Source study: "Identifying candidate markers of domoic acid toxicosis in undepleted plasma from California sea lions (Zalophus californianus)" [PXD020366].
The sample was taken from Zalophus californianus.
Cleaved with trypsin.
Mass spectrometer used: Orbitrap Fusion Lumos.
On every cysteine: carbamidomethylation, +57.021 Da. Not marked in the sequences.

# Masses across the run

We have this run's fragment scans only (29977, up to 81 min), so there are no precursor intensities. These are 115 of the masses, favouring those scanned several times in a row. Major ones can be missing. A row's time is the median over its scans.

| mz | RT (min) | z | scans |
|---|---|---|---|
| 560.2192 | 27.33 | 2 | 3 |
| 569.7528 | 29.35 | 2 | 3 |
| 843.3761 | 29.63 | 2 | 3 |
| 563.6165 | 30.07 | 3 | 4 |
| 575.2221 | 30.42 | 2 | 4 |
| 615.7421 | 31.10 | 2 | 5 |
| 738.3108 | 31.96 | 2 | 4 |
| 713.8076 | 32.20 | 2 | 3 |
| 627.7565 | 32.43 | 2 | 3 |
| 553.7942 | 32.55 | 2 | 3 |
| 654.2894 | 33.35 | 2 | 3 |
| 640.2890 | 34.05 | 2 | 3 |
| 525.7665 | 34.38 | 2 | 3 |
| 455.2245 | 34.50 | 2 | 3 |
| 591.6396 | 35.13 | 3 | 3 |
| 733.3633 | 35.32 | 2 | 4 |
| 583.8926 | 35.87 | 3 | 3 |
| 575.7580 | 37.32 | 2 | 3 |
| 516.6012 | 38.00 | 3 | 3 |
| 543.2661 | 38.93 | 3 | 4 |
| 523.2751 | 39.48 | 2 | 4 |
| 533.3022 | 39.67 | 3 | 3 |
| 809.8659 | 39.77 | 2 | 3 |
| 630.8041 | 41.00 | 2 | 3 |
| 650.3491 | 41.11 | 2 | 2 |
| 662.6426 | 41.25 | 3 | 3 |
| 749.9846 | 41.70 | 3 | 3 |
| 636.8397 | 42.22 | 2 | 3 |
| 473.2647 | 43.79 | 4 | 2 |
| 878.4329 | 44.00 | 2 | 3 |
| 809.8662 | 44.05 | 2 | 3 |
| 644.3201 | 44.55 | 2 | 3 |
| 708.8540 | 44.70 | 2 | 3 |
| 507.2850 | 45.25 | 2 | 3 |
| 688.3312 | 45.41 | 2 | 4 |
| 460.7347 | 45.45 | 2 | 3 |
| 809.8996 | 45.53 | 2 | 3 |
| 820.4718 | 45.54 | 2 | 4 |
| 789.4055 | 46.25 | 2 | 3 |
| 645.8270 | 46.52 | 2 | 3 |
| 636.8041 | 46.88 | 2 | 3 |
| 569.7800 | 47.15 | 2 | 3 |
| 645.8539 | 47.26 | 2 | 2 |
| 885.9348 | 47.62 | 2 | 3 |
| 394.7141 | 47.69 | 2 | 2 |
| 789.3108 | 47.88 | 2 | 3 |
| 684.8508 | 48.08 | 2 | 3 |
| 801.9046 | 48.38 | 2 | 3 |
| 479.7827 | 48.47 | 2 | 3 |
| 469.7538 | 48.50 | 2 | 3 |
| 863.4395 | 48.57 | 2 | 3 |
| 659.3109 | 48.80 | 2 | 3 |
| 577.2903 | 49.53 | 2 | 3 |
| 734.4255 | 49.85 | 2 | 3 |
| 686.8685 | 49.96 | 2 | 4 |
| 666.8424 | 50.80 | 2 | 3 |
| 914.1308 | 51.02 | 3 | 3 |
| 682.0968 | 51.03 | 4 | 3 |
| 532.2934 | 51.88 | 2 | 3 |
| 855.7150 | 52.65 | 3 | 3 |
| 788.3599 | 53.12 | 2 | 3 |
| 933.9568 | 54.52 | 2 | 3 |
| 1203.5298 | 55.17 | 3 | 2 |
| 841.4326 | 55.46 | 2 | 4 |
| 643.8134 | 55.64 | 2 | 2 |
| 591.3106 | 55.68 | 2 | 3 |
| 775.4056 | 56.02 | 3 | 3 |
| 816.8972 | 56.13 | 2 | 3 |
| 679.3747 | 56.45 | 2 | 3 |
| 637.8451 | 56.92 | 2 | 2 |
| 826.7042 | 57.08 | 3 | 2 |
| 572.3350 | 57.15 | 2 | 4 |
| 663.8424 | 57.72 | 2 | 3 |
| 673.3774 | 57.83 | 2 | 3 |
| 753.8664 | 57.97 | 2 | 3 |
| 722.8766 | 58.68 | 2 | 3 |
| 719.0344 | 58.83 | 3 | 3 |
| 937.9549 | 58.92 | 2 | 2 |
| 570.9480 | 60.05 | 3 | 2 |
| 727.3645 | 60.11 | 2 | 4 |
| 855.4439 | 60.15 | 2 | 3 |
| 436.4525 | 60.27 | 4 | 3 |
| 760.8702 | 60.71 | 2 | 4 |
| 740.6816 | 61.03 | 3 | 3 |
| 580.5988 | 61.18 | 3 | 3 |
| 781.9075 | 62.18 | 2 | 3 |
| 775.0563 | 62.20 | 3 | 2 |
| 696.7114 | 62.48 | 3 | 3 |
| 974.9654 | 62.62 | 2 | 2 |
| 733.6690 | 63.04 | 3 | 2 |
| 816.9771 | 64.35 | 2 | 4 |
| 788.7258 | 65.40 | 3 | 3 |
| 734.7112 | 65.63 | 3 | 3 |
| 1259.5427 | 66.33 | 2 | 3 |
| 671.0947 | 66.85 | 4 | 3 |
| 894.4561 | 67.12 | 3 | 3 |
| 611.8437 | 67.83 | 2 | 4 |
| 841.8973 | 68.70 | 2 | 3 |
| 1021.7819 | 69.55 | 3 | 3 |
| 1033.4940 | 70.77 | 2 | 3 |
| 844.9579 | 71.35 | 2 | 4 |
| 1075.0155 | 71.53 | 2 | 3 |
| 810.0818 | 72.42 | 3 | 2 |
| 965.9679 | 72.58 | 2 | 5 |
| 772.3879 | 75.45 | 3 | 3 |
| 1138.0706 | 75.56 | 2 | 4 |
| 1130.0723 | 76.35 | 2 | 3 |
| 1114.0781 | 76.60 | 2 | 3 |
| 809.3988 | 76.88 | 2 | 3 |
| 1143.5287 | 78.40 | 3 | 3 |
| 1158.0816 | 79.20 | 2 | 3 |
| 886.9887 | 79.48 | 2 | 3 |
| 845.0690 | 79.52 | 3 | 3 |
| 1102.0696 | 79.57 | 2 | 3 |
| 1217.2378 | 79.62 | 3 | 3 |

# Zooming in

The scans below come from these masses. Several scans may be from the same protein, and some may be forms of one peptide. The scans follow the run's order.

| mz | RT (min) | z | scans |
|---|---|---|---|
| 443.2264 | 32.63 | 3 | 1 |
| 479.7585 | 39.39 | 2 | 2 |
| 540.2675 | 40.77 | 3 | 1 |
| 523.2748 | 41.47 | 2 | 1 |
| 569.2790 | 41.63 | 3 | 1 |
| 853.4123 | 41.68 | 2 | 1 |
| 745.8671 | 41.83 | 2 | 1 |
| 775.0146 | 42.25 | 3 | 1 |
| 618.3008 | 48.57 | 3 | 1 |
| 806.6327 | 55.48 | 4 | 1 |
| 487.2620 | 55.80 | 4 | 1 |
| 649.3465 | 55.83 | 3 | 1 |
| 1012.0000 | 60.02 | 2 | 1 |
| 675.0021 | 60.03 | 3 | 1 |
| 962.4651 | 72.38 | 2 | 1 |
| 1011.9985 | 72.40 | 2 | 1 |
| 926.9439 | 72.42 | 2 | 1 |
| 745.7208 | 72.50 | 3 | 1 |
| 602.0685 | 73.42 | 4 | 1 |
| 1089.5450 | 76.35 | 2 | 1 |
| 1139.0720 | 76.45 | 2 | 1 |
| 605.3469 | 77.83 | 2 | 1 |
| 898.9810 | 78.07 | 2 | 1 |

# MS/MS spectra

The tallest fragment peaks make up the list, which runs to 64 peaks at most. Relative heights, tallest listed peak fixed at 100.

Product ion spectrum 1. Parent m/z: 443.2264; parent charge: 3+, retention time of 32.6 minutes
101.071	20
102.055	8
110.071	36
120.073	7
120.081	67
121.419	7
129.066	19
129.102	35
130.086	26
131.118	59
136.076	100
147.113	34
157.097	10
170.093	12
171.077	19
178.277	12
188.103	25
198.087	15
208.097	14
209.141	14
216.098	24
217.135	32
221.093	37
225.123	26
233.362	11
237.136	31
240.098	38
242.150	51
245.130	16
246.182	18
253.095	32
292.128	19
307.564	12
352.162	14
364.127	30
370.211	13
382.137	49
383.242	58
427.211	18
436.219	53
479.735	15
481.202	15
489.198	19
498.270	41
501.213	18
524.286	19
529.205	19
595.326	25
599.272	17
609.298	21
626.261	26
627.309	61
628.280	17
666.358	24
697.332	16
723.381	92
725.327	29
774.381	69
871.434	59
Likeliest peptide: LQQSPFEDHVK - high, 99%
Protein: Albumin (ALB, A0A6J2DJK1)
Peak identities: immonium Q at 101.071, immonium E at 102.055, immonium H at 110.071, immonium F at 120.081, y1-H2O at 129.102, y1-NH3 at 130.086, y1 at 147.113, b2-NH3 at 225.123, b2 at 242.150, y2 at 246.182, int. DHV at 352.162, int. EDH-H2O at 364.127, b3 at 370.211, int. EDH at 382.137, y3 at 383.242, y7-H2O 2+ at 427.211, y7 2+ at 436.219, y8 2+ at 479.735, int. EDHV at 481.202, int. PFED at 489.198, y4 at 498.270, int. FEDH at 529.205, y5-H2O at 609.298, int. PFEDH at 626.261, y5 at 627.309, int. PFEDHV at 725.327, y6 at 774.381, y7 at 871.434

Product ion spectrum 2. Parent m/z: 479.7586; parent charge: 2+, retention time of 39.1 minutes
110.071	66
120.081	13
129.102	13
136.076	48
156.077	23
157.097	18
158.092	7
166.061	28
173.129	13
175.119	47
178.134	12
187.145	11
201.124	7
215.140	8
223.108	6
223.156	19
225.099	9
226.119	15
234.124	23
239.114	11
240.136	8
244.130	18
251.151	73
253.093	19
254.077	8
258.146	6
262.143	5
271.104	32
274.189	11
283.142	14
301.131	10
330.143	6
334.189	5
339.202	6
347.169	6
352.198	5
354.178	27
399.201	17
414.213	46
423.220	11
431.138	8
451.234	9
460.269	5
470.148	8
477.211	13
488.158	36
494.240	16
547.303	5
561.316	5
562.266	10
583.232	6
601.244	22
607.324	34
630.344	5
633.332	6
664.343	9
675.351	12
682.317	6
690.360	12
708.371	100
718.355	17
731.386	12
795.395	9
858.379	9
Likeliest peptide: LHTLFGDR - high, 99%
Protein: Albumin (ALB, A0A6J2DJK1)
Peak identities: immonium H at 110.071, immonium F at 120.081, y1-NH3 at 158.092, y1 at 175.119, int. TL-CO at 187.145, int. TL at 215.140, a2 at 223.156, int. HT at 239.114, b2 at 251.151, y3-NH3 at 330.143, b3-H2O at 334.189, y3 at 347.169, b3 at 352.198, y7-H2O 2+ at 414.213, y7 2+ at 423.220, y4-NH3 at 477.211, y4 at 494.240, y5 at 607.324, y6-H2O at 690.360, y6 at 708.371

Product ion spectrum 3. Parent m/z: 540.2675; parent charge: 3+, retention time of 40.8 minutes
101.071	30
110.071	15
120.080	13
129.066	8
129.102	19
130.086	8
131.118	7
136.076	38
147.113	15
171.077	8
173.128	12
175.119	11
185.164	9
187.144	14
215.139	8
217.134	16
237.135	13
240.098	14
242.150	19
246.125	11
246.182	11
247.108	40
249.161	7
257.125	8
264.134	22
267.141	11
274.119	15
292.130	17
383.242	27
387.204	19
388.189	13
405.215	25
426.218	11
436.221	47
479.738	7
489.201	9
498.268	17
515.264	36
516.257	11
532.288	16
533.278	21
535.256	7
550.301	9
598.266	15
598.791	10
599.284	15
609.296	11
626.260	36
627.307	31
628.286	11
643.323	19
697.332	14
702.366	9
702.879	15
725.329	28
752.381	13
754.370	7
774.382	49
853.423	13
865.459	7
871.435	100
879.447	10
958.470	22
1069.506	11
Relative to scan 1, this peptide measures about 291.12 Da heavier. Shared peaks include that scan's y2, y3, y4, y5, y6, y7, y7 2+ and y8 2+. Moved by the same mass: scan 1's b2 to 533.278 (b4 here).
Likeliest peptide: QYLQQSPFEDHVK - high, 99%
Protein: Albumin (ALB, A0A6J2DJK1)
Peak identities: a1 at 101.071, immonium H at 110.071, immonium F at 120.080, y1-H2O at 129.102, y1-NH3 at 130.086, immonium Y at 136.076, y1 at 147.113, int. HV at 237.135, int. LQ at 242.150, y2 at 246.182, int. QQ at 257.125, a2 at 264.134, b2-H2O at 274.119, b2 at 292.130, y3 at 383.242, b3-H2O at 387.204, b3-NH3 at 388.189, b3 at 405.215, y7 2+ at 436.221, y8 2+ at 479.738, int. PFED at 489.201, y4 at 498.268, b4-H2O at 515.264, b4 at 533.278, y9-NH3 2+ at 535.256, y10-H2O 2+ at 598.791, y10-NH3 2+ at 599.284, y5-H2O at 609.296, int. PFEDH at 626.260, y5 at 627.307, b5-H2O at 643.323, int. PFEDHV at 725.329, y6 at 774.382, y7-H2O at 853.423, y7 at 871.435, y8 at 958.470, y9-NH3 at 1069.506

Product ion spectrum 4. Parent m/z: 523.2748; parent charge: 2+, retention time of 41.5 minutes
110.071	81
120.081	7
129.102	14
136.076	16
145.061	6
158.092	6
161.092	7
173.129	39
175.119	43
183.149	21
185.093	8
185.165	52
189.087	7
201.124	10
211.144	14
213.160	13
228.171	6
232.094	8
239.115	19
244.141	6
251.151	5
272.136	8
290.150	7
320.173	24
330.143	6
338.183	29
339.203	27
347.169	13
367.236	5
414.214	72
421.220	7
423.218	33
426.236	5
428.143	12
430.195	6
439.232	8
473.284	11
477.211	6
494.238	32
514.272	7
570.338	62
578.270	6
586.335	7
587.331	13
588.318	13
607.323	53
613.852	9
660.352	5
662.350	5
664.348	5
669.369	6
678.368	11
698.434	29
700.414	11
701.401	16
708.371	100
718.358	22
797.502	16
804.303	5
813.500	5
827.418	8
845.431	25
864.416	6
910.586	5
Compared with scan 2, the neutral mass is about 87.03 Da heavier. Recurring here: scan 2's y1, y3, y4, y5, y6 and y7 2+. Moved by the same mass: that scan's b2 to 338.183 (b3 here), b3 to 439.232 (b4 here).
Likeliest peptide: SLHTLFGDR - high, 99%
Protein: Albumin (ALB, A0A6J2DJK1)
Peak identities: immonium H at 110.071, immonium F at 120.081, y1-NH3 at 158.092, a2 at 173.129, y1 at 175.119, b2 at 201.124, int. HT at 239.115, int. LH at 251.151, y2-H2O at 272.136, y2 at 290.150, b3-H2O at 320.173, y3-NH3 at 330.143, b3 at 338.183, y3 at 347.169, y7-H2O 2+ at 414.214, b4-H2O at 421.220, y7 2+ at 423.218, b4 at 439.232, y4-NH3 at 477.211, y4 at 494.238, parent-H2O 2+ at 514.272, y5 at 607.323, y6 at 708.371, y7-H2O at 827.418, y7 at 845.431
Further peaks fit a co-eluting peptide: SGSLLNNAIR [z=2] - b2 at 145.061, b3 at 232.094, y4 at 473.284, y5 at 587.331, y6 at 700.414, y7 at 813.500

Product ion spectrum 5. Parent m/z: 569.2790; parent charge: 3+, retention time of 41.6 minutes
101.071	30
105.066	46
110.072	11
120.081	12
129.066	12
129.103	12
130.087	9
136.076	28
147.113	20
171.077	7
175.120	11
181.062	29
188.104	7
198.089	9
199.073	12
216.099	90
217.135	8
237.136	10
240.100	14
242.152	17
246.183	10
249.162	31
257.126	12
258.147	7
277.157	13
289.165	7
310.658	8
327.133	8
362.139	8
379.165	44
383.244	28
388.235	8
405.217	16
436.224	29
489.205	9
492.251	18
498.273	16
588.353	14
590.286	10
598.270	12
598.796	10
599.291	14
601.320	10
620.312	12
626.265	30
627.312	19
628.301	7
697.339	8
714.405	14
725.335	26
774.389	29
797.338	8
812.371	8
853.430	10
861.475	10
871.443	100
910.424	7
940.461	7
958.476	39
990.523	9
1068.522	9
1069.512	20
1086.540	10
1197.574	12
Relative to scan 3, the neutral mass is about 87.03 Da heavier. Shared peaks include scan 3's y2, y3, y4, y5, y6, y7, y7 2+ and y8. Moved by the same mass: scan 3's b2 to 379.165 (b3 here), b3 to 492.251 (b4 here), b4 to 620.312 (b5 here).
Likeliest peptide: SQYLQQSPFEDHVK - high, 99%
Protein: Albumin (ALB, A0A6J2DJK1)
Peak identities: immonium Q at 101.071, immonium H at 110.072, immonium F at 120.081, y1-H2O at 129.103, y1-NH3 at 130.087, immonium Y at 136.076, y1 at 147.113, a2 at 188.104, b2-H2O at 198.089, b2-NH3 at 199.073, b2 at 216.099, int. HV at 237.136, int. LQ at 242.152, y2 at 246.183, int. YL-CO at 249.162, int. QQ at 257.126, int. YL at 277.157, b3-NH3 at 362.139, b3 at 379.165, y3 at 383.244, int. QYL at 405.217, y7 2+ at 436.224, int. PFED at 489.205, b4 at 492.251, y4 at 498.273, y10-H2O 2+ at 598.796, y10-NH3 2+ at 599.291, b5 at 620.312, int. PFEDH at 626.265, y5 at 627.312, int. PFEDHV at 725.335, y6 at 774.389, y7-H2O at 853.430, y7 at 871.443, y8-H2O at 940.461, y8 at 958.476, y9-H2O at 1068.522, y9-NH3 at 1069.512, y9 at 1086.540, y10-NH3 at 1197.574

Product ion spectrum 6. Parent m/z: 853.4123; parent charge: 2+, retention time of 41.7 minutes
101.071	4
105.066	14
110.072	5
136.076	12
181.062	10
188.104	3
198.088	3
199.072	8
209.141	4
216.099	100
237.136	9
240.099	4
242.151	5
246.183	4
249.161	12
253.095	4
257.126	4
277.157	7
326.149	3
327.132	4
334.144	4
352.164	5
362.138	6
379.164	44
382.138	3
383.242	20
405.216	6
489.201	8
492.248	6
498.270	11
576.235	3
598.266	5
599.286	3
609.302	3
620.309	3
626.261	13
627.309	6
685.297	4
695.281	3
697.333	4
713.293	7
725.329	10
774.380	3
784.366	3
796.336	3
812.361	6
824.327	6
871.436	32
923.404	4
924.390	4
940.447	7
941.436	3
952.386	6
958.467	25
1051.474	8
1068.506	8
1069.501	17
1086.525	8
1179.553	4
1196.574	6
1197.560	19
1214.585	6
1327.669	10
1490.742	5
The same neutral mass as scan 5, at another charge and at about the same time. Recurring here: scan 5's y2, y3, y4, y5, y6, y7, y8 and y9.
Likeliest peptide: SQYLQQSPFEDHVK - high, 99%
Protein: Albumin (ALB, A0A6J2DJK1)
Peak identities: immonium Q at 101.071, immonium H at 110.072, immonium Y at 136.076, a2 at 188.104, b2-H2O at 198.088, b2-NH3 at 199.072, int. HV-CO at 209.141, b2 at 216.099, int. HV at 237.136, int. LQ at 242.151, y2 at 246.183, int. YL-CO at 249.161, int. DH at 253.095, int. QQ at 257.126, int. YL at 277.157, int. DHV at 352.164, b3-NH3 at 362.138, b3 at 379.164, int. EDH at 382.138, y3 at 383.242, int. QYL at 405.216, int. PFED at 489.201, b4 at 492.248, y4 at 498.270, y10-NH3 2+ at 599.286, y5-H2O at 609.302, b5 at 620.309, int. PFEDH at 626.261, y5 at 627.309, int. PFEDHV at 725.329, y6 at 774.380, y7 at 871.436, y8-NH3 at 941.436, y8 at 958.467, y9-NH3 at 1069.501, y9 at 1086.525, y10-H2O at 1196.574, y10-NH3 at 1197.560, y10 at 1214.585, y11 at 1327.669, y12 at 1490.742

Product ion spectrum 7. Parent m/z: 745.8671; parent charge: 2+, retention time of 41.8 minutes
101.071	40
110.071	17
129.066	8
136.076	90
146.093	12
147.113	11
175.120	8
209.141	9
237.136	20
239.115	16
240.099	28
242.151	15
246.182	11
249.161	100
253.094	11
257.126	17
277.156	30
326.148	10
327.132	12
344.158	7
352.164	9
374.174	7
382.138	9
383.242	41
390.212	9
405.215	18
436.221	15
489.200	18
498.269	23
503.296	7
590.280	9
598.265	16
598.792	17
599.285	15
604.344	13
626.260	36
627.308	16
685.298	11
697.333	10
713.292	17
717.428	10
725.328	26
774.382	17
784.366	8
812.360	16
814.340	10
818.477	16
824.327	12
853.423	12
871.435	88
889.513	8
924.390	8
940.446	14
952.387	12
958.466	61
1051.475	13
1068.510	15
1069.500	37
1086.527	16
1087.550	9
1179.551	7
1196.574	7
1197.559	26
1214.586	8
Compared with scan 3, this peptide measures about 128.06 Da lighter. The peaks in common include scan 3's y2, y3, y4, y5, y6, y7, y7 2+ and y8. Moved by the same mass: scan 3's b3 to 277.156 (b2 here), b4 to 405.215 (b3 here).
Likeliest peptide: YLQQSPFEDHVK - high, 99%
Protein: Albumin (ALB, A0A6J2DJK1)
Peak identities: immonium Q at 101.071, immonium H at 110.071, immonium Y at 136.076, y1 at 147.113, int. HV-CO at 209.141, int. HV at 237.136, int. LQ at 242.151, y2 at 246.182, a2 at 249.161, int. DH at 253.094, int. QQ at 257.126, b2 at 277.156, int. QQS-H2O at 326.148, int. QQS at 344.158, int. DHV at 352.164, int. PFE at 374.174, int. EDH at 382.138, y3 at 383.242, b3 at 405.215, y7 2+ at 436.221, int. PFED at 489.200, y4 at 498.269, y10-H2O 2+ at 598.792, y10-NH3 2+ at 599.285, int. PFEDH at 626.260, y5 at 627.308, int. PFEDHV at 725.328, y6 at 774.382, y7-H2O at 853.423, y7 at 871.435, y8 at 958.466, y9-H2O at 1068.510, y9-NH3 at 1069.500, y9 at 1086.527, y10-H2O at 1196.574, y10-NH3 at 1197.559, y10 at 1214.586

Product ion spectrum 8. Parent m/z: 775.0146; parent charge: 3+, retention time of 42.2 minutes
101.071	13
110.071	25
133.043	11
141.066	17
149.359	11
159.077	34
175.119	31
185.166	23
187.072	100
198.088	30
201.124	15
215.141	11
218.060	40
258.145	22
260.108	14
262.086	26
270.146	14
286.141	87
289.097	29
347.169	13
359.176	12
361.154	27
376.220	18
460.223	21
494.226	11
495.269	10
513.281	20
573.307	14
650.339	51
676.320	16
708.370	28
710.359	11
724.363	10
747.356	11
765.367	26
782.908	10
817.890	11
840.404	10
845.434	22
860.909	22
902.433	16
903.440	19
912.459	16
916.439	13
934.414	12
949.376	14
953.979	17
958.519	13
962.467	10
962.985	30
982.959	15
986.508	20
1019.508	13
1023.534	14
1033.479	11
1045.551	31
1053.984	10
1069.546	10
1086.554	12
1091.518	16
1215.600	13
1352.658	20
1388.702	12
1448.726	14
Compared with scan 4, this peptide measures about 1277.49 Da heavier. The peaks in common include scan 4's y1, y3, y6 and y7.
Likeliest peptide: GCAADQSGADCGKSLHTLFGDR - fairly high, 90%
Protein: Albumin (ALB, A0A6J2DJK1)
Peak identities: immonium Q at 101.071, immonium H at 110.071, immonium C(cam) at 133.043, y1 at 175.119, b2 at 218.060, b3 at 289.097, y3 at 347.169, y6 at 708.370, y7 at 845.434, y16 2+ at 860.909, y17-NH3 2+ at 916.439, y8 at 958.519, y9 at 1045.551

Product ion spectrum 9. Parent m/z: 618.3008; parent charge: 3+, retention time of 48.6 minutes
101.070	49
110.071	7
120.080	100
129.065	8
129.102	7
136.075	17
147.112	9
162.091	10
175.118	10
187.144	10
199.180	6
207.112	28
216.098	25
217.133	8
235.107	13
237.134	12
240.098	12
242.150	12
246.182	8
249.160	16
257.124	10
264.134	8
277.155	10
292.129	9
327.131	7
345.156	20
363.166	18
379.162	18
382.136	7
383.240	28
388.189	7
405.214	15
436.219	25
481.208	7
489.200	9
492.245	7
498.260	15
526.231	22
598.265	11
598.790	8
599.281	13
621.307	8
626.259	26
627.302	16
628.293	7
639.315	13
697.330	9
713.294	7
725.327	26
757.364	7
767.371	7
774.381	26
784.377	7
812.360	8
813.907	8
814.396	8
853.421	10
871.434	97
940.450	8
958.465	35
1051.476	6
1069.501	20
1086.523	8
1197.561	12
Against scan 5, this peptide measures about 147.07 Da heavier. The peaks in common include scan 5's y2, y3, y5, y6, y7, y7 2+, y8 and y9. Moved by the same mass: that scan's b2 to 363.166 (b3 here), b3 to 526.231 (b4 here), b4 to 639.315 (b5 here), b5 to 767.371 (b6 here).
Likeliest peptide: FSQYLQQSPFEDHVK - high, 99%
Protein: Albumin (ALB, A0A6J2DJK1)
Peak identities: immonium Q at 101.070, immonium H at 110.071, immonium F at 120.080, y1-H2O at 129.102, immonium Y at 136.075, y1 at 147.112, a2 at 207.112, int. SQ at 216.098, b2 at 235.107, int. HV at 237.134, int. LQ at 242.150, y2 at 246.182, int. YL-CO at 249.160, int. QQ at 257.124, int. QY-CO at 264.134, int. YL at 277.155, int. QY at 292.129, b3-H2O at 345.156, b3 at 363.166, int. SQY at 379.162, int. EDH at 382.136, y3 at 383.240, int. QYL at 405.214, y7 2+ at 436.219, int. EDHV at 481.208, int. PFED at 489.200, int. SQYL at 492.245, b4 at 526.231, y10-H2O 2+ at 598.790, y10-NH3 2+ at 599.281, b5-H2O at 621.307, int. PFEDH at 626.259, y5 at 627.302, b5 at 639.315, int. PFEDHV at 725.327, b6 at 767.371, y6 at 774.381, y14 2+ at 853.421, y7 at 871.434, y8-H2O at 940.450, y8 at 958.465, y9-NH3 at 1069.501, y9 at 1086.523, y10-NH3 at 1197.561

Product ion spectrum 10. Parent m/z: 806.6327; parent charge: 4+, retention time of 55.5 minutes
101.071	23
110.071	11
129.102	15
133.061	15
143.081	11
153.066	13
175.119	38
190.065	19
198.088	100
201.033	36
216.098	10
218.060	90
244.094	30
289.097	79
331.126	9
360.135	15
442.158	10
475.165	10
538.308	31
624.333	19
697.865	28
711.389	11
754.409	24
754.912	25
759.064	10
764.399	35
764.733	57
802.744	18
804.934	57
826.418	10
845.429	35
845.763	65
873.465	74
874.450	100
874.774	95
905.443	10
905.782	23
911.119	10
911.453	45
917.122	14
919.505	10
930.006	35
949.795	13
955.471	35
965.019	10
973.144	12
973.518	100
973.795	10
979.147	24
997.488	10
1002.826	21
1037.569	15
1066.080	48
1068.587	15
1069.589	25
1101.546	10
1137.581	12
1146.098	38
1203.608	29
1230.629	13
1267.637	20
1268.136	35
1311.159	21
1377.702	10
Compared with scan 8, this peptide measures about 900.48 Da heavier. Recurring here: that scan's b2, b3 and y1. Shifted by that mass, divided by the ion's charge: that scan's y16 2+ to 1311.159 (y24 2+ here).
Likeliest peptide: GCAADQSGADCGKSLHTLFGDRLCTVASLR - high, 99%
Protein: Albumin (ALB, A0A6J2DJK1)
Peak identities: immonium Q at 101.071, immonium H at 110.071, int. AA at 143.081, y1 at 175.119, a2 at 190.065, int. QS-H2O at 198.088, int. QS at 216.098, b2 at 218.060, int. DQ at 244.094, b3 at 289.097, int. DQS at 331.126, b4 at 360.135, b5 at 475.165, y9 2+ at 538.308, y11 2+ at 624.333, y12 2+ at 697.865, y13 2+ at 754.409, y13 2+ iso1 at 754.912, y20 3+ at 764.399, y20 3+ iso1 at 764.733, y21 3+ at 802.744, y14 2+ at 804.934, y22 3+ at 826.418, y23 3+ at 845.429, y23 3+ iso1 at 845.763, y15 2+ at 873.465, y25 3+ at 917.122, y8 at 919.505, y16 2+ at 930.006, y26 3+ at 955.471, y17 2+ at 973.518, y27 3+ at 979.147, y28 3+ at 1002.826, y18 2+ at 1037.569, y19 2+ at 1066.080, y20-NH3 2+ at 1137.581, y20 2+ at 1146.098, y21 2+ at 1203.608, y11-NH3 at 1230.629, y23 2+ at 1267.637, y23 2+ iso1 at 1268.136, y24 2+ at 1311.159, y12-NH3 at 1377.702

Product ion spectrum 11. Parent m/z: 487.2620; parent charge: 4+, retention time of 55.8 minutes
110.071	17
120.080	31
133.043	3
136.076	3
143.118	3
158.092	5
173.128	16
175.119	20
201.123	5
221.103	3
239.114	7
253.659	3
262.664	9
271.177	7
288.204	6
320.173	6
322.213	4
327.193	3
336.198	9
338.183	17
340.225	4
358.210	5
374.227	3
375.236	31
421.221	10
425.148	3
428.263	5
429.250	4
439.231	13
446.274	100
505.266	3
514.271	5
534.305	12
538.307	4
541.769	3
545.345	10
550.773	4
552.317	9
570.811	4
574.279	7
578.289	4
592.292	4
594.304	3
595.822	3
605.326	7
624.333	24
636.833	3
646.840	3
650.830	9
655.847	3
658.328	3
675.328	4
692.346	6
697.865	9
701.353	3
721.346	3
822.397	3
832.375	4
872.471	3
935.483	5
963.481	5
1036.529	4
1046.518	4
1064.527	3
Compared with scan 4, this peptide measures about 900.48 Da heavier. The peaks in common include that scan's b2, b3, b4 and y1.
Likeliest peptide: SLHTLFGDRLCTVASLR - high, 99%
Protein: Albumin (ALB, A0A6J2DJK1)
Peak identities: immonium H at 110.071, immonium F at 120.080, immonium C(cam) at 133.043, y1-NH3 at 158.092, a2 at 173.128, y1 at 175.119, b2 at 201.123, int. HT-H2O at 221.103, int. HT at 239.114, y2-NH3 at 271.177, y2 at 288.204, b3-H2O at 320.173, b3 at 338.183, y3-NH3 at 358.210, y3 at 375.236, b4-H2O at 421.221, y4-H2O at 428.263, y4-NH3 at 429.250, b4 at 439.231, y4 at 446.274, b9-H2O 2+ at 505.266, b9 2+ at 514.271, b5-H2O at 534.305, y9 2+ at 538.307, y5 at 545.345, b5 at 552.317, b10 2+ at 570.811, y10 2+ at 595.822, y11 2+ at 624.333, b11 2+ at 650.830, b12-H2O 2+ at 692.346, y12 2+ at 697.865, b12 2+ at 701.353

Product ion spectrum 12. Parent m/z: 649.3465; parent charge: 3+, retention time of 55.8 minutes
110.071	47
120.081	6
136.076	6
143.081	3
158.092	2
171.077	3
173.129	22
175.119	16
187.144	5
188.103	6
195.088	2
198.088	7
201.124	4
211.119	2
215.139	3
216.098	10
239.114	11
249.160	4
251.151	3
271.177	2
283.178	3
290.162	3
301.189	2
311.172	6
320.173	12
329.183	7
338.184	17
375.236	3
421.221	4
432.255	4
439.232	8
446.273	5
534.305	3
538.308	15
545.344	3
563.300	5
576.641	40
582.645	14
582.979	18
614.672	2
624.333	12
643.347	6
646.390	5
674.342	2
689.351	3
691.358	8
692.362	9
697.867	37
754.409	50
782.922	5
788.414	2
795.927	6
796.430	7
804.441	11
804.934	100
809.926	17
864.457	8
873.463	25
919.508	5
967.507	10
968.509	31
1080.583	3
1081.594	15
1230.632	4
Same neutral mass as scan 11, at another charge and at about the same time. Recurring here: scan 11's b4, y1, y3, y4, y5, y9 2+, y11 2+ and y12 2+.
Likeliest peptide: SLHTLFGDRLCTVASLR - high, 99%
Protein: Albumin (ALB, A0A6J2DJK1)
Peak identities: immonium H at 110.071, immonium F at 120.081, y1-NH3 at 158.092, a2 at 173.129, y1 at 175.119, int. TL-CO at 187.144, b2 at 201.124, int. HT-CO at 211.119, int. TL at 215.139, int. HT at 239.114, int. LH at 251.151, y2-NH3 at 271.177, b3-H2O at 320.173, b3 at 338.184, y3 at 375.236, b4-H2O at 421.221, b4 at 439.232, y4 at 446.273, b5-H2O at 534.305, y9 2+ at 538.308, y5 at 545.344, y15 3+ at 582.645, y15 3+ iso1 at 582.979, y11 2+ at 624.333, parent-H2O 3+ at 643.347, y6 at 646.390, y12-NH3 2+ at 689.351, y12 2+ at 697.867, y13 2+ at 754.409, y7-H2O at 788.414, y14-H2O 2+ at 795.927, y14-H2O 2+ iso1 at 796.430, y14 2+ at 804.934, y15-H2O 2+ at 864.457, y15 2+ at 873.463, y8 at 919.508, y11-NH3 at 1230.632

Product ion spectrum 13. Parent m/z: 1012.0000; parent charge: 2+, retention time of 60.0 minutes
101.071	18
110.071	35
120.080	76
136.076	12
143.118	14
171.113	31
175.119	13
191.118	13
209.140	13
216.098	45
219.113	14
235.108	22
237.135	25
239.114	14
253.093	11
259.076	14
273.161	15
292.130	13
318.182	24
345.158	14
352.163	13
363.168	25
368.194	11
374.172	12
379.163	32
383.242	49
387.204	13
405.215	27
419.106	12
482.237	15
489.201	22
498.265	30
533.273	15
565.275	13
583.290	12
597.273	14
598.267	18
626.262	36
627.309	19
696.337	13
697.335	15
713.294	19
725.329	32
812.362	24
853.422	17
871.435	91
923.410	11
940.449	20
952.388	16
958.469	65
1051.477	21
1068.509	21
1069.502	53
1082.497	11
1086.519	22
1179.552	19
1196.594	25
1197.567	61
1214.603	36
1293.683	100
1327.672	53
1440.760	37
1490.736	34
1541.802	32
Relative to scan 9, this peptide measures about 170.10 Da heavier. Shared peaks include that scan's y3, y5, y7, y8, y9 and y14 2+. Moved by the same mass: scan 9's b2 to 405.215 (b4 here), b3 to 533.273 (b5 here), b4 to 696.337 (b6 here).
Likeliest peptide: VAFSQYLQQSPFEDHVK - high, 99%
Protein: Albumin (ALB, A0A6J2DJK1)
Peak identities: immonium Q at 101.071, immonium H at 110.071, immonium F at 120.080, immonium Y at 136.076, a2 at 143.118, b2 at 171.113, int. AF-CO at 191.118, int. HV-CO at 209.140, int. SQ at 216.098, int. AF at 219.113, int. FS at 235.108, int. HV at 237.135, int. DH at 253.093, int. QY at 292.130, b3 at 318.182, int. FSQ-H2O at 345.158, int. DHV at 352.163, int. FSQ at 363.168, int. PFE at 374.172, int. SQY at 379.163, y3 at 383.242, b4-H2O at 387.204, b4 at 405.215, int. PFED at 489.201, y4 at 498.265, b5 at 533.273, int. PFEDH at 626.262, y5 at 627.309, b6 at 696.337, int. PFEDHV at 725.329, y14 2+ at 853.422, y7 at 871.435, y8-H2O at 940.449, y8 at 958.469, y9-H2O at 1068.509, y9-NH3 at 1069.502, y9 at 1086.519, y10-NH3 at 1197.567, y11 at 1327.672, y12 at 1490.736

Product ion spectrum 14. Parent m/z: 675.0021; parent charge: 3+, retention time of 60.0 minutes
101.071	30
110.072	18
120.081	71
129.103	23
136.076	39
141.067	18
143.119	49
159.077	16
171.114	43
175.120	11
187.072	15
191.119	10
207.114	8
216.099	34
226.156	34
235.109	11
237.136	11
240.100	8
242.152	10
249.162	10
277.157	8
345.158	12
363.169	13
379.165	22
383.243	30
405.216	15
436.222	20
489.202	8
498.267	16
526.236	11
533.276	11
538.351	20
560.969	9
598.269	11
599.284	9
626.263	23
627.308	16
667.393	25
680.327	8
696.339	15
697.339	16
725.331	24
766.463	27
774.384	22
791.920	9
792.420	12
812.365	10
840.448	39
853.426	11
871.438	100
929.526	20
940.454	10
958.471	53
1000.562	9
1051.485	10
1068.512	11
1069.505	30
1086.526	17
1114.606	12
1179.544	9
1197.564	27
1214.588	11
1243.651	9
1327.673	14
The same neutral mass as scan 13, in a different charge state and at about the same time. Shared peaks include scan 13's y3, y4, y5, y7, y8, y9, y11 and y14 2+.
Likeliest peptide: VAFSQYLQQSPFEDHVK - high, 99%
Protein: Albumin (ALB, A0A6J2DJK1)
Peak identities: immonium Q at 101.071, immonium H at 110.072, immonium F at 120.081, y1-H2O at 129.103, immonium Y at 136.076, a2 at 143.119, b2 at 171.114, int. FS-CO at 207.114, int. SQ at 216.099, int. FS at 235.109, int. HV at 237.136, int. LQ at 242.152, int. YL-CO at 249.162, int. YL at 277.157, int. FSQ-H2O at 345.158, int. FSQ at 363.169, int. SQY at 379.165, y3 at 383.243, b4 at 405.216, y7 2+ at 436.222, int. PFED at 489.202, y4 at 498.267, int. FSQY at 526.236, b5 at 533.276, y10-NH3 2+ at 599.284, int. PFEDH at 626.263, y5 at 627.308, b6 at 696.339, int. PFEDHV at 725.331, y6 at 774.384, y14 2+ at 853.426, y7 at 871.438, y8-H2O at 940.454, y8 at 958.471, y9-H2O at 1068.512, y9-NH3 at 1069.505, y9 at 1086.526, y10-NH3 at 1197.564, y10 at 1214.588, y11 at 1327.673

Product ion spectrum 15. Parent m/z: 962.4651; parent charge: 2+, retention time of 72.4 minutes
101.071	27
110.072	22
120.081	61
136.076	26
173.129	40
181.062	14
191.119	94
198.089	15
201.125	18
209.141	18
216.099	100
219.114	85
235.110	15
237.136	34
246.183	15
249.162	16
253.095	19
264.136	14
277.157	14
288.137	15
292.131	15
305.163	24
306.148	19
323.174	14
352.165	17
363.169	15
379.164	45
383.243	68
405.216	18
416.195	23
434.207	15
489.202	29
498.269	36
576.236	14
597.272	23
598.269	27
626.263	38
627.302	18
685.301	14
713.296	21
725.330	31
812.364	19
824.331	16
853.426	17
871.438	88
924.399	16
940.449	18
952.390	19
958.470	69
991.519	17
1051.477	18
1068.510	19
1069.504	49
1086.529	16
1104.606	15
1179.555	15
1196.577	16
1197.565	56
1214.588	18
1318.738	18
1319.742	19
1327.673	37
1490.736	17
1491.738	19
Relative to scan 9, this peptide measures about 71.04 Da heavier. Shared peaks include that scan's y2, y3, y7, y8, y9 and y14 2+. Moved by the same mass: scan 9's b2 to 306.148 (b3 here), b3 to 434.207 (b4 here), b4 to 597.272 (b5 here).
Likeliest peptide: AFSQYLQQSPFEDHVK - high, 99%
Protein: Albumin (ALB, A0A6J2DJK1)
Peak identities: immonium Q at 101.071, immonium H at 110.072, immonium F at 120.081, immonium Y at 136.076, a2 at 191.119, int. SQ-H2O at 198.089, int. HV-CO at 209.141, int. SQ at 216.099, b2 at 219.114, int. FS at 235.110, int. HV at 237.136, y2 at 246.183, int. YL-CO at 249.162, int. DH at 253.095, int. QY-CO at 264.136, int. YL at 277.157, b3-H2O at 288.137, int. QY at 292.131, b3 at 306.148, int. DHV at 352.165, int. FSQ at 363.169, int. SQY at 379.164, y3 at 383.243, int. QYL at 405.216, b4-H2O at 416.195, b4 at 434.207, int. PFED at 489.202, y4 at 498.269, b5 at 597.272, int. PFEDH at 626.263, int. PFEDHV at 725.330, y14 2+ at 853.426, y7 at 871.438, y8 at 958.470, y9-H2O at 1068.510, y9-NH3 at 1069.504, y9 at 1086.529, y10-H2O at 1196.577, y10-NH3 at 1197.565, y10 at 1214.588, y11 at 1327.673, y12 at 1490.736, y12 iso1 at 1491.738

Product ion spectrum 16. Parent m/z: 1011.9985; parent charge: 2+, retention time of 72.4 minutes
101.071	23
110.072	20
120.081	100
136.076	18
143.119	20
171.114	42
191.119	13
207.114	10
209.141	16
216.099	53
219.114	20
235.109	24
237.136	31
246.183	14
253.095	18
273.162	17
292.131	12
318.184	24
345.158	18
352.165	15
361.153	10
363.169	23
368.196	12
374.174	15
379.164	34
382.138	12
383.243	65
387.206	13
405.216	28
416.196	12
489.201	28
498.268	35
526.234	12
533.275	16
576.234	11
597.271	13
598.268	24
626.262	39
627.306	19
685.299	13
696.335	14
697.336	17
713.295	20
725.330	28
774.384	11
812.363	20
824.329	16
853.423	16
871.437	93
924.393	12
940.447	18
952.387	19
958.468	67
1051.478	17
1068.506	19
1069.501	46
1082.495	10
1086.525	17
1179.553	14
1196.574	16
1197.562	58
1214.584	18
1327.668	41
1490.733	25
Same neutral mass as scan 14, in a different charge state, but 12 min later. Shared peaks include scan 14's y5, y6, y7, y8, y9, y10, y11 and y14 2+.
Likeliest peptide: VAFSQYLQQSPFEDHVK - high, 99%
Protein: Albumin (ALB, A0A6J2DJK1)
Peak identities: immonium Q at 101.071, immonium H at 110.072, immonium F at 120.081, immonium Y at 136.076, a2 at 143.119, b2 at 171.114, int. AF-CO at 191.119, int. FS-CO at 207.114, int. HV-CO at 209.141, int. SQ at 216.099, int. AF at 219.114, int. FS at 235.109, int. HV at 237.136, y2 at 246.183, int. DH at 253.095, int. QY at 292.131, b3 at 318.184, int. FSQ-H2O at 345.158, int. DHV at 352.165, int. SQY-H2O at 361.153, int. FSQ at 363.169, int. PFE at 374.174, int. SQY at 379.164, int. EDH at 382.138, y3 at 383.243, b4-H2O at 387.206, b4 at 405.216, int. PFED at 489.201, y4 at 498.268, int. FSQY at 526.234, b5 at 533.275, int. PFEDH at 626.262, y5 at 627.306, b6 at 696.335, int. PFEDHV at 725.330, y6 at 774.384, y14 2+ at 853.423, y7 at 871.437, y8-H2O at 940.447, y8 at 958.468, y9-H2O at 1068.506, y9-NH3 at 1069.501, y9 at 1086.525, y10-H2O at 1196.574, y10-NH3 at 1197.562, y10 at 1214.584, y11 at 1327.668, y12 at 1490.733

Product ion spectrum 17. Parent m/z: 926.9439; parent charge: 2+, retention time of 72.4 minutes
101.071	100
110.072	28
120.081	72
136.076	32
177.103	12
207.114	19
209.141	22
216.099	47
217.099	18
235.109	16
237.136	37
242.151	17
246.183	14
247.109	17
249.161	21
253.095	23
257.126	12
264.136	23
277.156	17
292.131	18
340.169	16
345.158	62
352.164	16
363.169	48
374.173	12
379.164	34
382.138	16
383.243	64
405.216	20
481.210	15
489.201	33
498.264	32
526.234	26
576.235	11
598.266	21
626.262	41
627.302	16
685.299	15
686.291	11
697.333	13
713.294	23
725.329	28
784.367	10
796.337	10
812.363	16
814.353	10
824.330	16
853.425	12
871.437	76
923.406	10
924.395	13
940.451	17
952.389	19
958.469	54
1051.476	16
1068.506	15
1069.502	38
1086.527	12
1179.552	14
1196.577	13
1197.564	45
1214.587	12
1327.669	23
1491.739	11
Same neutral mass as scan 9, in a different charge state, but 24 min later. Recurring here: that scan's b3, b4, y2, y3, y7, y8, y9 and y14 2+.
Likeliest peptide: FSQYLQQSPFEDHVK - high, 99%
Protein: Albumin (ALB, A0A6J2DJK1)
Peak identities: immonium Q at 101.071, immonium H at 110.072, immonium F at 120.081, immonium Y at 136.076, a2 at 207.114, int. HV-CO at 209.141, int. SQ at 216.099, b2-H2O at 217.099, b2 at 235.109, int. HV at 237.136, int. LQ at 242.151, y2 at 246.183, int. YL-CO at 249.161, int. DH at 253.095, int. QQ at 257.126, int. QY-CO at 264.136, int. YL at 277.156, int. QY at 292.131, b3-H2O at 345.158, int. DHV at 352.164, b3 at 363.169, int. PFE at 374.173, int. SQY at 379.164, int. EDH at 382.138, y3 at 383.243, int. QYL at 405.216, int. EDHV at 481.210, int. PFED at 489.201, b4 at 526.234, int. PFEDH at 626.262, int. PFEDHV at 725.329, y14 2+ at 853.425, y7 at 871.437, y8-H2O at 940.451, y8 at 958.469, y9-NH3 at 1069.502, y9 at 1086.527, y10-H2O at 1196.577, y10-NH3 at 1197.564, y10 at 1214.587, y11 at 1327.669

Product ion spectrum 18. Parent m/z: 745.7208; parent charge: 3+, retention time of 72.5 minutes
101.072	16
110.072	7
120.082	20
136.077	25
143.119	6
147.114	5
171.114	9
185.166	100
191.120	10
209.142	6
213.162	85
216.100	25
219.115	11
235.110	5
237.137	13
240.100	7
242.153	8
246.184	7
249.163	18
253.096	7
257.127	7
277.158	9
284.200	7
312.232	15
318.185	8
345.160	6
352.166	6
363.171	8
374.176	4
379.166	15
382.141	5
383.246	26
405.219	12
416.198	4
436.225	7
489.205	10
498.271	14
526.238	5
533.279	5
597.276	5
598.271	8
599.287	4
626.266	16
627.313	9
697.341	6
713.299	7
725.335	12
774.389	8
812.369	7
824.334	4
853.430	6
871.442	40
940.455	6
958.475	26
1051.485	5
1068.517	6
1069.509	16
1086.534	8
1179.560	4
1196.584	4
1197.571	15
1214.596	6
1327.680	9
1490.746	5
Relative to scan 13, the neutral mass is about 212.16 Da heavier. Shared peaks include scan 13's y3, y4, y5, y7, y8, y9, y11 and y12.
Likeliest peptide: VLVAFSQYLQQSPFEDHVK - high, 99%
Protein: Albumin (ALB, A0A6J2DJK1)
Peak identities: immonium Q at 101.072, immonium H at 110.072, immonium F at 120.082, immonium Y at 136.077, int. VA-CO at 143.119, y1 at 147.114, int. VA at 171.114, a2 at 185.166, int. AF-CO at 191.120, int. HV-CO at 209.142, b2 at 213.162, int. SQ at 216.100, int. AF at 219.115, int. FS at 235.110, int. HV at 237.137, int. LQ at 242.153, y2 at 246.184, int. YL-CO at 249.163, int. DH at 253.096, int. QQ at 257.127, int. YL at 277.158, int. LVA at 284.200, b3 at 312.232, int. VAF at 318.185, int. FSQ-H2O at 345.160, int. DHV at 352.166, int. FSQ at 363.171, int. PFE at 374.176, int. SQY at 379.166, int. EDH at 382.141, y3 at 383.246, int. QYL at 405.219, y7 2+ at 436.225, int. PFED at 489.205, y4 at 498.271, int. FSQY at 526.238, int. QYLQ at 533.279, y10-NH3 2+ at 599.287, int. PFEDH at 626.266, y5 at 627.313, int. PFEDHV at 725.335, y6 at 774.389, y7-H2O at 853.430, y7 at 871.442, y8-H2O at 940.455, y8 at 958.475, y9-H2O at 1068.517, y9-NH3 at 1069.509, y9 at 1086.534, y10-H2O at 1196.584, y10-NH3 at 1197.571, y10 at 1214.596, y11 at 1327.680, y12 at 1490.746

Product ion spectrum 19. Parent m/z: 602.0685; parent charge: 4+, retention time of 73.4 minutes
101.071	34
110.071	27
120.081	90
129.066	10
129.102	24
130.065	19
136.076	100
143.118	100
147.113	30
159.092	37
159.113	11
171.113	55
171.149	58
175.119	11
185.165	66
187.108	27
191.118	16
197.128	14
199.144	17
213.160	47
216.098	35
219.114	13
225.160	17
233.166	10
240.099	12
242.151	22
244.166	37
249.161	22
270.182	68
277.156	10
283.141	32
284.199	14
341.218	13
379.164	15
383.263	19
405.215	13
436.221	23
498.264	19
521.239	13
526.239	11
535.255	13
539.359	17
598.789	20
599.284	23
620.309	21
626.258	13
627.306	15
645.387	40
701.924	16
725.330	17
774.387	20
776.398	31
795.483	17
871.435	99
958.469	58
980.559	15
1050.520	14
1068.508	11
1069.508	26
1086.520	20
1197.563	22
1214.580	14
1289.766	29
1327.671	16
Relative to scan 18, this peptide measures about 170.10 Da heavier. The peaks in common include scan 18's y5, y6, y7, y7 2+, y8, y9, y10 and y11. Moved by the same mass: scan 18's b2 to 383.263 (b4 here).
Likeliest peptide: GLVLVAFSQYLQQSPFEDHVK - high, 99%
Protein: Albumin (ALB, A0A6J2DJK1)
Peak identities: immonium Q at 101.071, immonium H at 110.071, immonium F at 120.081, y1-H2O at 129.102, immonium Y at 136.076, a2 at 143.118, y1 at 147.113, b2 at 171.113, int. LV-CO at 185.165, int. AF-CO at 191.118, int. LV at 213.160, int. SQ at 216.098, int. AF at 219.114, int. LQ at 242.151, int. YL-CO at 249.161, b3 at 270.182, int. YL at 277.156, int. LVA at 284.199, int. SQY at 379.164, b4 at 383.263, int. QYL at 405.215, y7 2+ at 436.221, y4 at 498.264, y9-NH3 2+ at 535.255, y10-H2O 2+ at 598.789, y10-NH3 2+ at 599.284, int. PFEDH at 626.258, y5 at 627.306, int. PFEDHV at 725.330, y6 at 774.387, y7 at 871.435, y8 at 958.469, y9-H2O at 1068.508, y9-NH3 at 1069.508, y9 at 1086.520, y10-NH3 at 1197.563, y10 at 1214.580, y11 at 1327.671

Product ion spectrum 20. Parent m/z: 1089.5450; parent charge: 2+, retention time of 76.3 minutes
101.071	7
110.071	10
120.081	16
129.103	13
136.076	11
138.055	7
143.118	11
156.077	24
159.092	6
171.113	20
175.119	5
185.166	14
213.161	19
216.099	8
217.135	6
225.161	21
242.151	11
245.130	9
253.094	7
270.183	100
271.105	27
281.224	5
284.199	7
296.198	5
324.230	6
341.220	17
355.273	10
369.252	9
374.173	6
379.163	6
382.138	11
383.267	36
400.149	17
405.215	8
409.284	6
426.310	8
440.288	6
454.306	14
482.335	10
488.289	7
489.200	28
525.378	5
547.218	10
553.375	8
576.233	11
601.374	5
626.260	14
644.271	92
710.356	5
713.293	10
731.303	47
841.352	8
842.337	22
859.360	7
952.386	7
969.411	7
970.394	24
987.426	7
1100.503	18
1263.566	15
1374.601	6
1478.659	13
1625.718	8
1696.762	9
Compared with scan 19, this peptide measures about 227.17 Da lighter. Shared peaks include scan 19's b2, b3 and b4. Moved by the same mass: that scan's y6 to 547.218 (y4 here), y7 to 644.271 (y5 here), y8 to 731.303 (y6 here), y9 to 859.360 (y7 here), y10 to 987.426 (y8 here).
Likeliest peptide: GLVLVAFSQYLQQSPFEDH - high, 99%
Protein: Albumin (ALB, A0A6J2DJK1)
Peak identities: immonium Q at 101.071, immonium H at 110.071, immonium F at 120.081, immonium Y at 136.076, a2 at 143.118, y1 at 156.077, b2 at 171.113, int. LV-CO at 185.166, int. LV at 213.161, int. SQ at 216.099, int. PF-CO at 217.135, int. LQ at 242.151, int. PF at 245.130, y2-H2O at 253.094, b3 at 270.183, y2 at 271.105, int. LVA at 284.199, a4 at 355.273, int. PFE at 374.173, int. SQY at 379.163, y3-H2O at 382.138, b4 at 383.267, y3 at 400.149, int. QYL at 405.215, b5 at 482.335, int. PFED at 489.200, a6 at 525.378, y4 at 547.218, b6 at 553.375, y5-H2O at 626.260, y5 at 644.271, y6-H2O at 713.293, y6 at 731.303, y7-H2O at 841.352, y7-NH3 at 842.337, y7 at 859.360, y8-H2O at 969.411, y8-NH3 at 970.394, y8 at 987.426, y9 at 1100.503, y10 at 1263.566, y11-NH3 at 1374.601, y12 at 1478.659, y13 at 1625.718, y14 at 1696.762

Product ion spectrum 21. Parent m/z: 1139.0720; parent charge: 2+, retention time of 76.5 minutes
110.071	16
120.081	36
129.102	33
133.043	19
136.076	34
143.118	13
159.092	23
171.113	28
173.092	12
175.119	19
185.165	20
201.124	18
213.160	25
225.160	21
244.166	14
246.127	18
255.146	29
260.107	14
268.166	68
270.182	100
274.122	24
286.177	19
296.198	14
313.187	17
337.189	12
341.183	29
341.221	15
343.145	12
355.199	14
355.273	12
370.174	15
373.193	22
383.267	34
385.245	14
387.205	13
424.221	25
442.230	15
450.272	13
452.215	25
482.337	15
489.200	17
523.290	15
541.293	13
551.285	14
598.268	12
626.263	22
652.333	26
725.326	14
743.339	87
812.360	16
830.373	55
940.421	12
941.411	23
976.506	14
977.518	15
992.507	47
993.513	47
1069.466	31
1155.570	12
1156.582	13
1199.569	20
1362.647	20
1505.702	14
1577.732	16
Relative to scan 20, the neutral mass is about 99.05 Da heavier. The peaks in common include that scan's b2, b3, b4 and b5. Shifted by that mass: that scan's y5 to 743.339 (y6 here), y6 to 830.373 (y7 here), y9 to 1199.569 (y10 here), y10 to 1362.647 (y11 here), y12 to 1577.732 (y13 here).
Likeliest peptide: GLVLVAFSQYLQQSPFEDHV - fairly high, 90%
Protein: Albumin (ALB, A0A6J2DJK1)
Peak identities: immonium H at 110.071, immonium F at 120.081, immonium Y at 136.076, a2 at 143.118, b2 at 171.113, int. LV-CO at 185.165, int. LV at 213.160, y2 at 255.146, b3 at 270.182, a4 at 355.273, y3 at 370.174, b4 at 383.267, b5 at 482.337, int. PFED at 489.200, int. PFEDH at 626.263, y6-H2O at 725.326, y6 at 743.339, y7-H2O at 812.360, y7 at 830.373, y8-H2O at 940.421, y8-NH3 at 941.411, y9-NH3 at 1069.466, y10 at 1199.569, y11 at 1362.647, y13 at 1577.732

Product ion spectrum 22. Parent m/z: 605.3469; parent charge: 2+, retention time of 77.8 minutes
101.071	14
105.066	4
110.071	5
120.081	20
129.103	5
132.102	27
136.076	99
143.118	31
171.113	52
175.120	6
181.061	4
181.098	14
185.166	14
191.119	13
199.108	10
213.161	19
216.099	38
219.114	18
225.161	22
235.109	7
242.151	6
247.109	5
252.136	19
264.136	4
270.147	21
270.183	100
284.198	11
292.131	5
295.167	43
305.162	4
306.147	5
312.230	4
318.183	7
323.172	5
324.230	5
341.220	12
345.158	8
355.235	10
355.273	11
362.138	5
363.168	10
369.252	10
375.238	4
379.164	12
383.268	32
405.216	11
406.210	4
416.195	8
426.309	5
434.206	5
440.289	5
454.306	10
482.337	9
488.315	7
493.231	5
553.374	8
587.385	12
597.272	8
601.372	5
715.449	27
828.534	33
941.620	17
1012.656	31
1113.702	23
Against scan 20, this peptide measures about 968.40 Da lighter. Shared peaks include that scan's b2, b3, b4, b5 and b6. Moved by the same mass: that scan's y9 to 132.102 (y1 here), y10 to 295.167 (y2 here).
Likeliest peptide: GLVLVAFSQYL - high, 99%
Protein: Albumin (ALB, A0A6J2DJK1)
Peak identities: immonium Q at 101.071, immonium F at 120.081, y1 at 132.102, immonium Y at 136.076, a2 at 143.118, b2 at 171.113, int. LV-CO at 185.166, int. AF-CO at 191.119, int. LV at 213.161, int. SQ at 216.099, int. AF at 219.114, int. FS at 235.109, int. QY-CO at 264.136, b3 at 270.183, int. LVA at 284.198, int. QY at 292.131, y2 at 295.167, int. AFS at 306.147, int. VLV at 312.230, int. VAF at 318.183, int. FSQ-H2O at 345.158, a4 at 355.273, int. FSQ at 363.168, int. SQY at 379.164, b4 at 383.268, y3-H2O at 405.216, int. AFSQ at 434.206, b5 at 482.337, y4-NH3 at 493.231, b6 at 553.374

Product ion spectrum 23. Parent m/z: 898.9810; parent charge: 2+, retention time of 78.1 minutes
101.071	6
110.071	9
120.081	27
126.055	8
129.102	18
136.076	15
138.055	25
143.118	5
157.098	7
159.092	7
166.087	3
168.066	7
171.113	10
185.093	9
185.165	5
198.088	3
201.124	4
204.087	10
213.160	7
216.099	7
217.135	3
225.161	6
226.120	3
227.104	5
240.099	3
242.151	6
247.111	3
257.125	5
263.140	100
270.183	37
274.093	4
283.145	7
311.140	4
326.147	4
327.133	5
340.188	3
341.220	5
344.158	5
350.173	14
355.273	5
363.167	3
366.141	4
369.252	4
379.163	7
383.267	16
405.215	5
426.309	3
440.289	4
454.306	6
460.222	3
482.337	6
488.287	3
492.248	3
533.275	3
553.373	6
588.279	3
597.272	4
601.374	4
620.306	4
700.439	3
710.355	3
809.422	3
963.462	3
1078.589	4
Relative to scan 20, this peptide measures about 381.13 Da lighter. Recurring here: scan 20's b2, b3, b4, b5 and b6. Shifted by that mass: that scan's y4 to 166.087 (y1 here), y5 to 263.140 (y2 here), y6 to 350.173 (y3 here).
Likeliest peptide: GLVLVAFSQYLQQSPF - high, 99%
Protein: Albumin (ALB, A0A6J2DJK1)
Peak identities: immonium Q at 101.071, immonium F at 120.081, immonium Y at 136.076, a2 at 143.118, int. SP-CO at 157.098, y1 at 166.087, b2 at 171.113, int. SP at 185.093, int. LV-CO at 185.165, int. SQ-H2O at 198.088, int. LV at 213.160, int. SQ at 216.099, int. LQ at 242.151, int. QQ at 257.125, y2 at 263.140, b3 at 270.183, int. QQS-H2O at 326.147, int. QQS at 344.158, y3 at 350.173, a4 at 355.273, int. FSQ at 363.167, int. SQY at 379.163, b4 at 383.267, int. QYL at 405.215, y4-H2O at 460.222, b5 at 482.337, int. SQYL at 492.248, int. QYLQ at 533.275, b6 at 553.373, y5-H2O at 588.279, b7 at 700.439, b10 at 1078.589

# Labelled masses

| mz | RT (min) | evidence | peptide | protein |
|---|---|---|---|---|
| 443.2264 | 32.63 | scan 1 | LQQSPFEDHVK | ALB |
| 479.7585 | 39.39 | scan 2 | LHTLFGDR | ALB |
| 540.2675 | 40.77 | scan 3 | QYLQQSPFEDHVK | ALB |
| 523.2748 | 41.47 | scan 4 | SLHTLFGDR | ALB |
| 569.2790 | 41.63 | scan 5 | SQYLQQSPFEDHVK | ALB |
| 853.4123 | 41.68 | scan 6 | SQYLQQSPFEDHVK | ALB |
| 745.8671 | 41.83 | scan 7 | YLQQSPFEDHVK | ALB |
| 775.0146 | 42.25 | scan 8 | GCAADQSGADCGKSLHTLFGDR | ALB |
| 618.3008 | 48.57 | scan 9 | FSQYLQQSPFEDHVK | ALB |
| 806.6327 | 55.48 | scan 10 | GCAADQSGADCGKSLHTLFGDRLCTVASLR | ALB |
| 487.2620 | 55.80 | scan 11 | SLHTLFGDRLCTVASLR | ALB |
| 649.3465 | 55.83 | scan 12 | SLHTLFGDRLCTVASLR | ALB |
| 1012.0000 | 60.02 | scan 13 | VAFSQYLQQSPFEDHVK | ALB |
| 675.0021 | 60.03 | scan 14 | VAFSQYLQQSPFEDHVK | ALB |
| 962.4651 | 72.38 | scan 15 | AFSQYLQQSPFEDHVK | ALB |
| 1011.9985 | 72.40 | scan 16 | VAFSQYLQQSPFEDHVK | ALB |
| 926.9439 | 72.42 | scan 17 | FSQYLQQSPFEDHVK | ALB |
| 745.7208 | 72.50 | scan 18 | VLVAFSQYLQQSPFEDHVK | ALB |
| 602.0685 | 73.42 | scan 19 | GLVLVAFSQYLQQSPFEDHVK | ALB |
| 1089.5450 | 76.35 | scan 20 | GLVLVAFSQYLQQSPFEDH | ALB |
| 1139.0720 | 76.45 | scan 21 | GLVLVAFSQYLQQSPFEDHV | ALB |
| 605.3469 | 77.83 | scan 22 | GLVLVAFSQYL | ALB |
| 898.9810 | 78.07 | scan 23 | GLVLVAFSQYLQQSPF | ALB |

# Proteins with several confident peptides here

- Scans 1, 2, 3, 4, 5, 6, 7, 8, 9, 10, 11, 12, 13, 14, 15, 16, 17, 18, 19, 20, 21, 22 and 23: 18 peptides of Albumin (ALB, A0A6J2DJK1). These scans cover residues 45-65 and 76-105 of its 608 residues.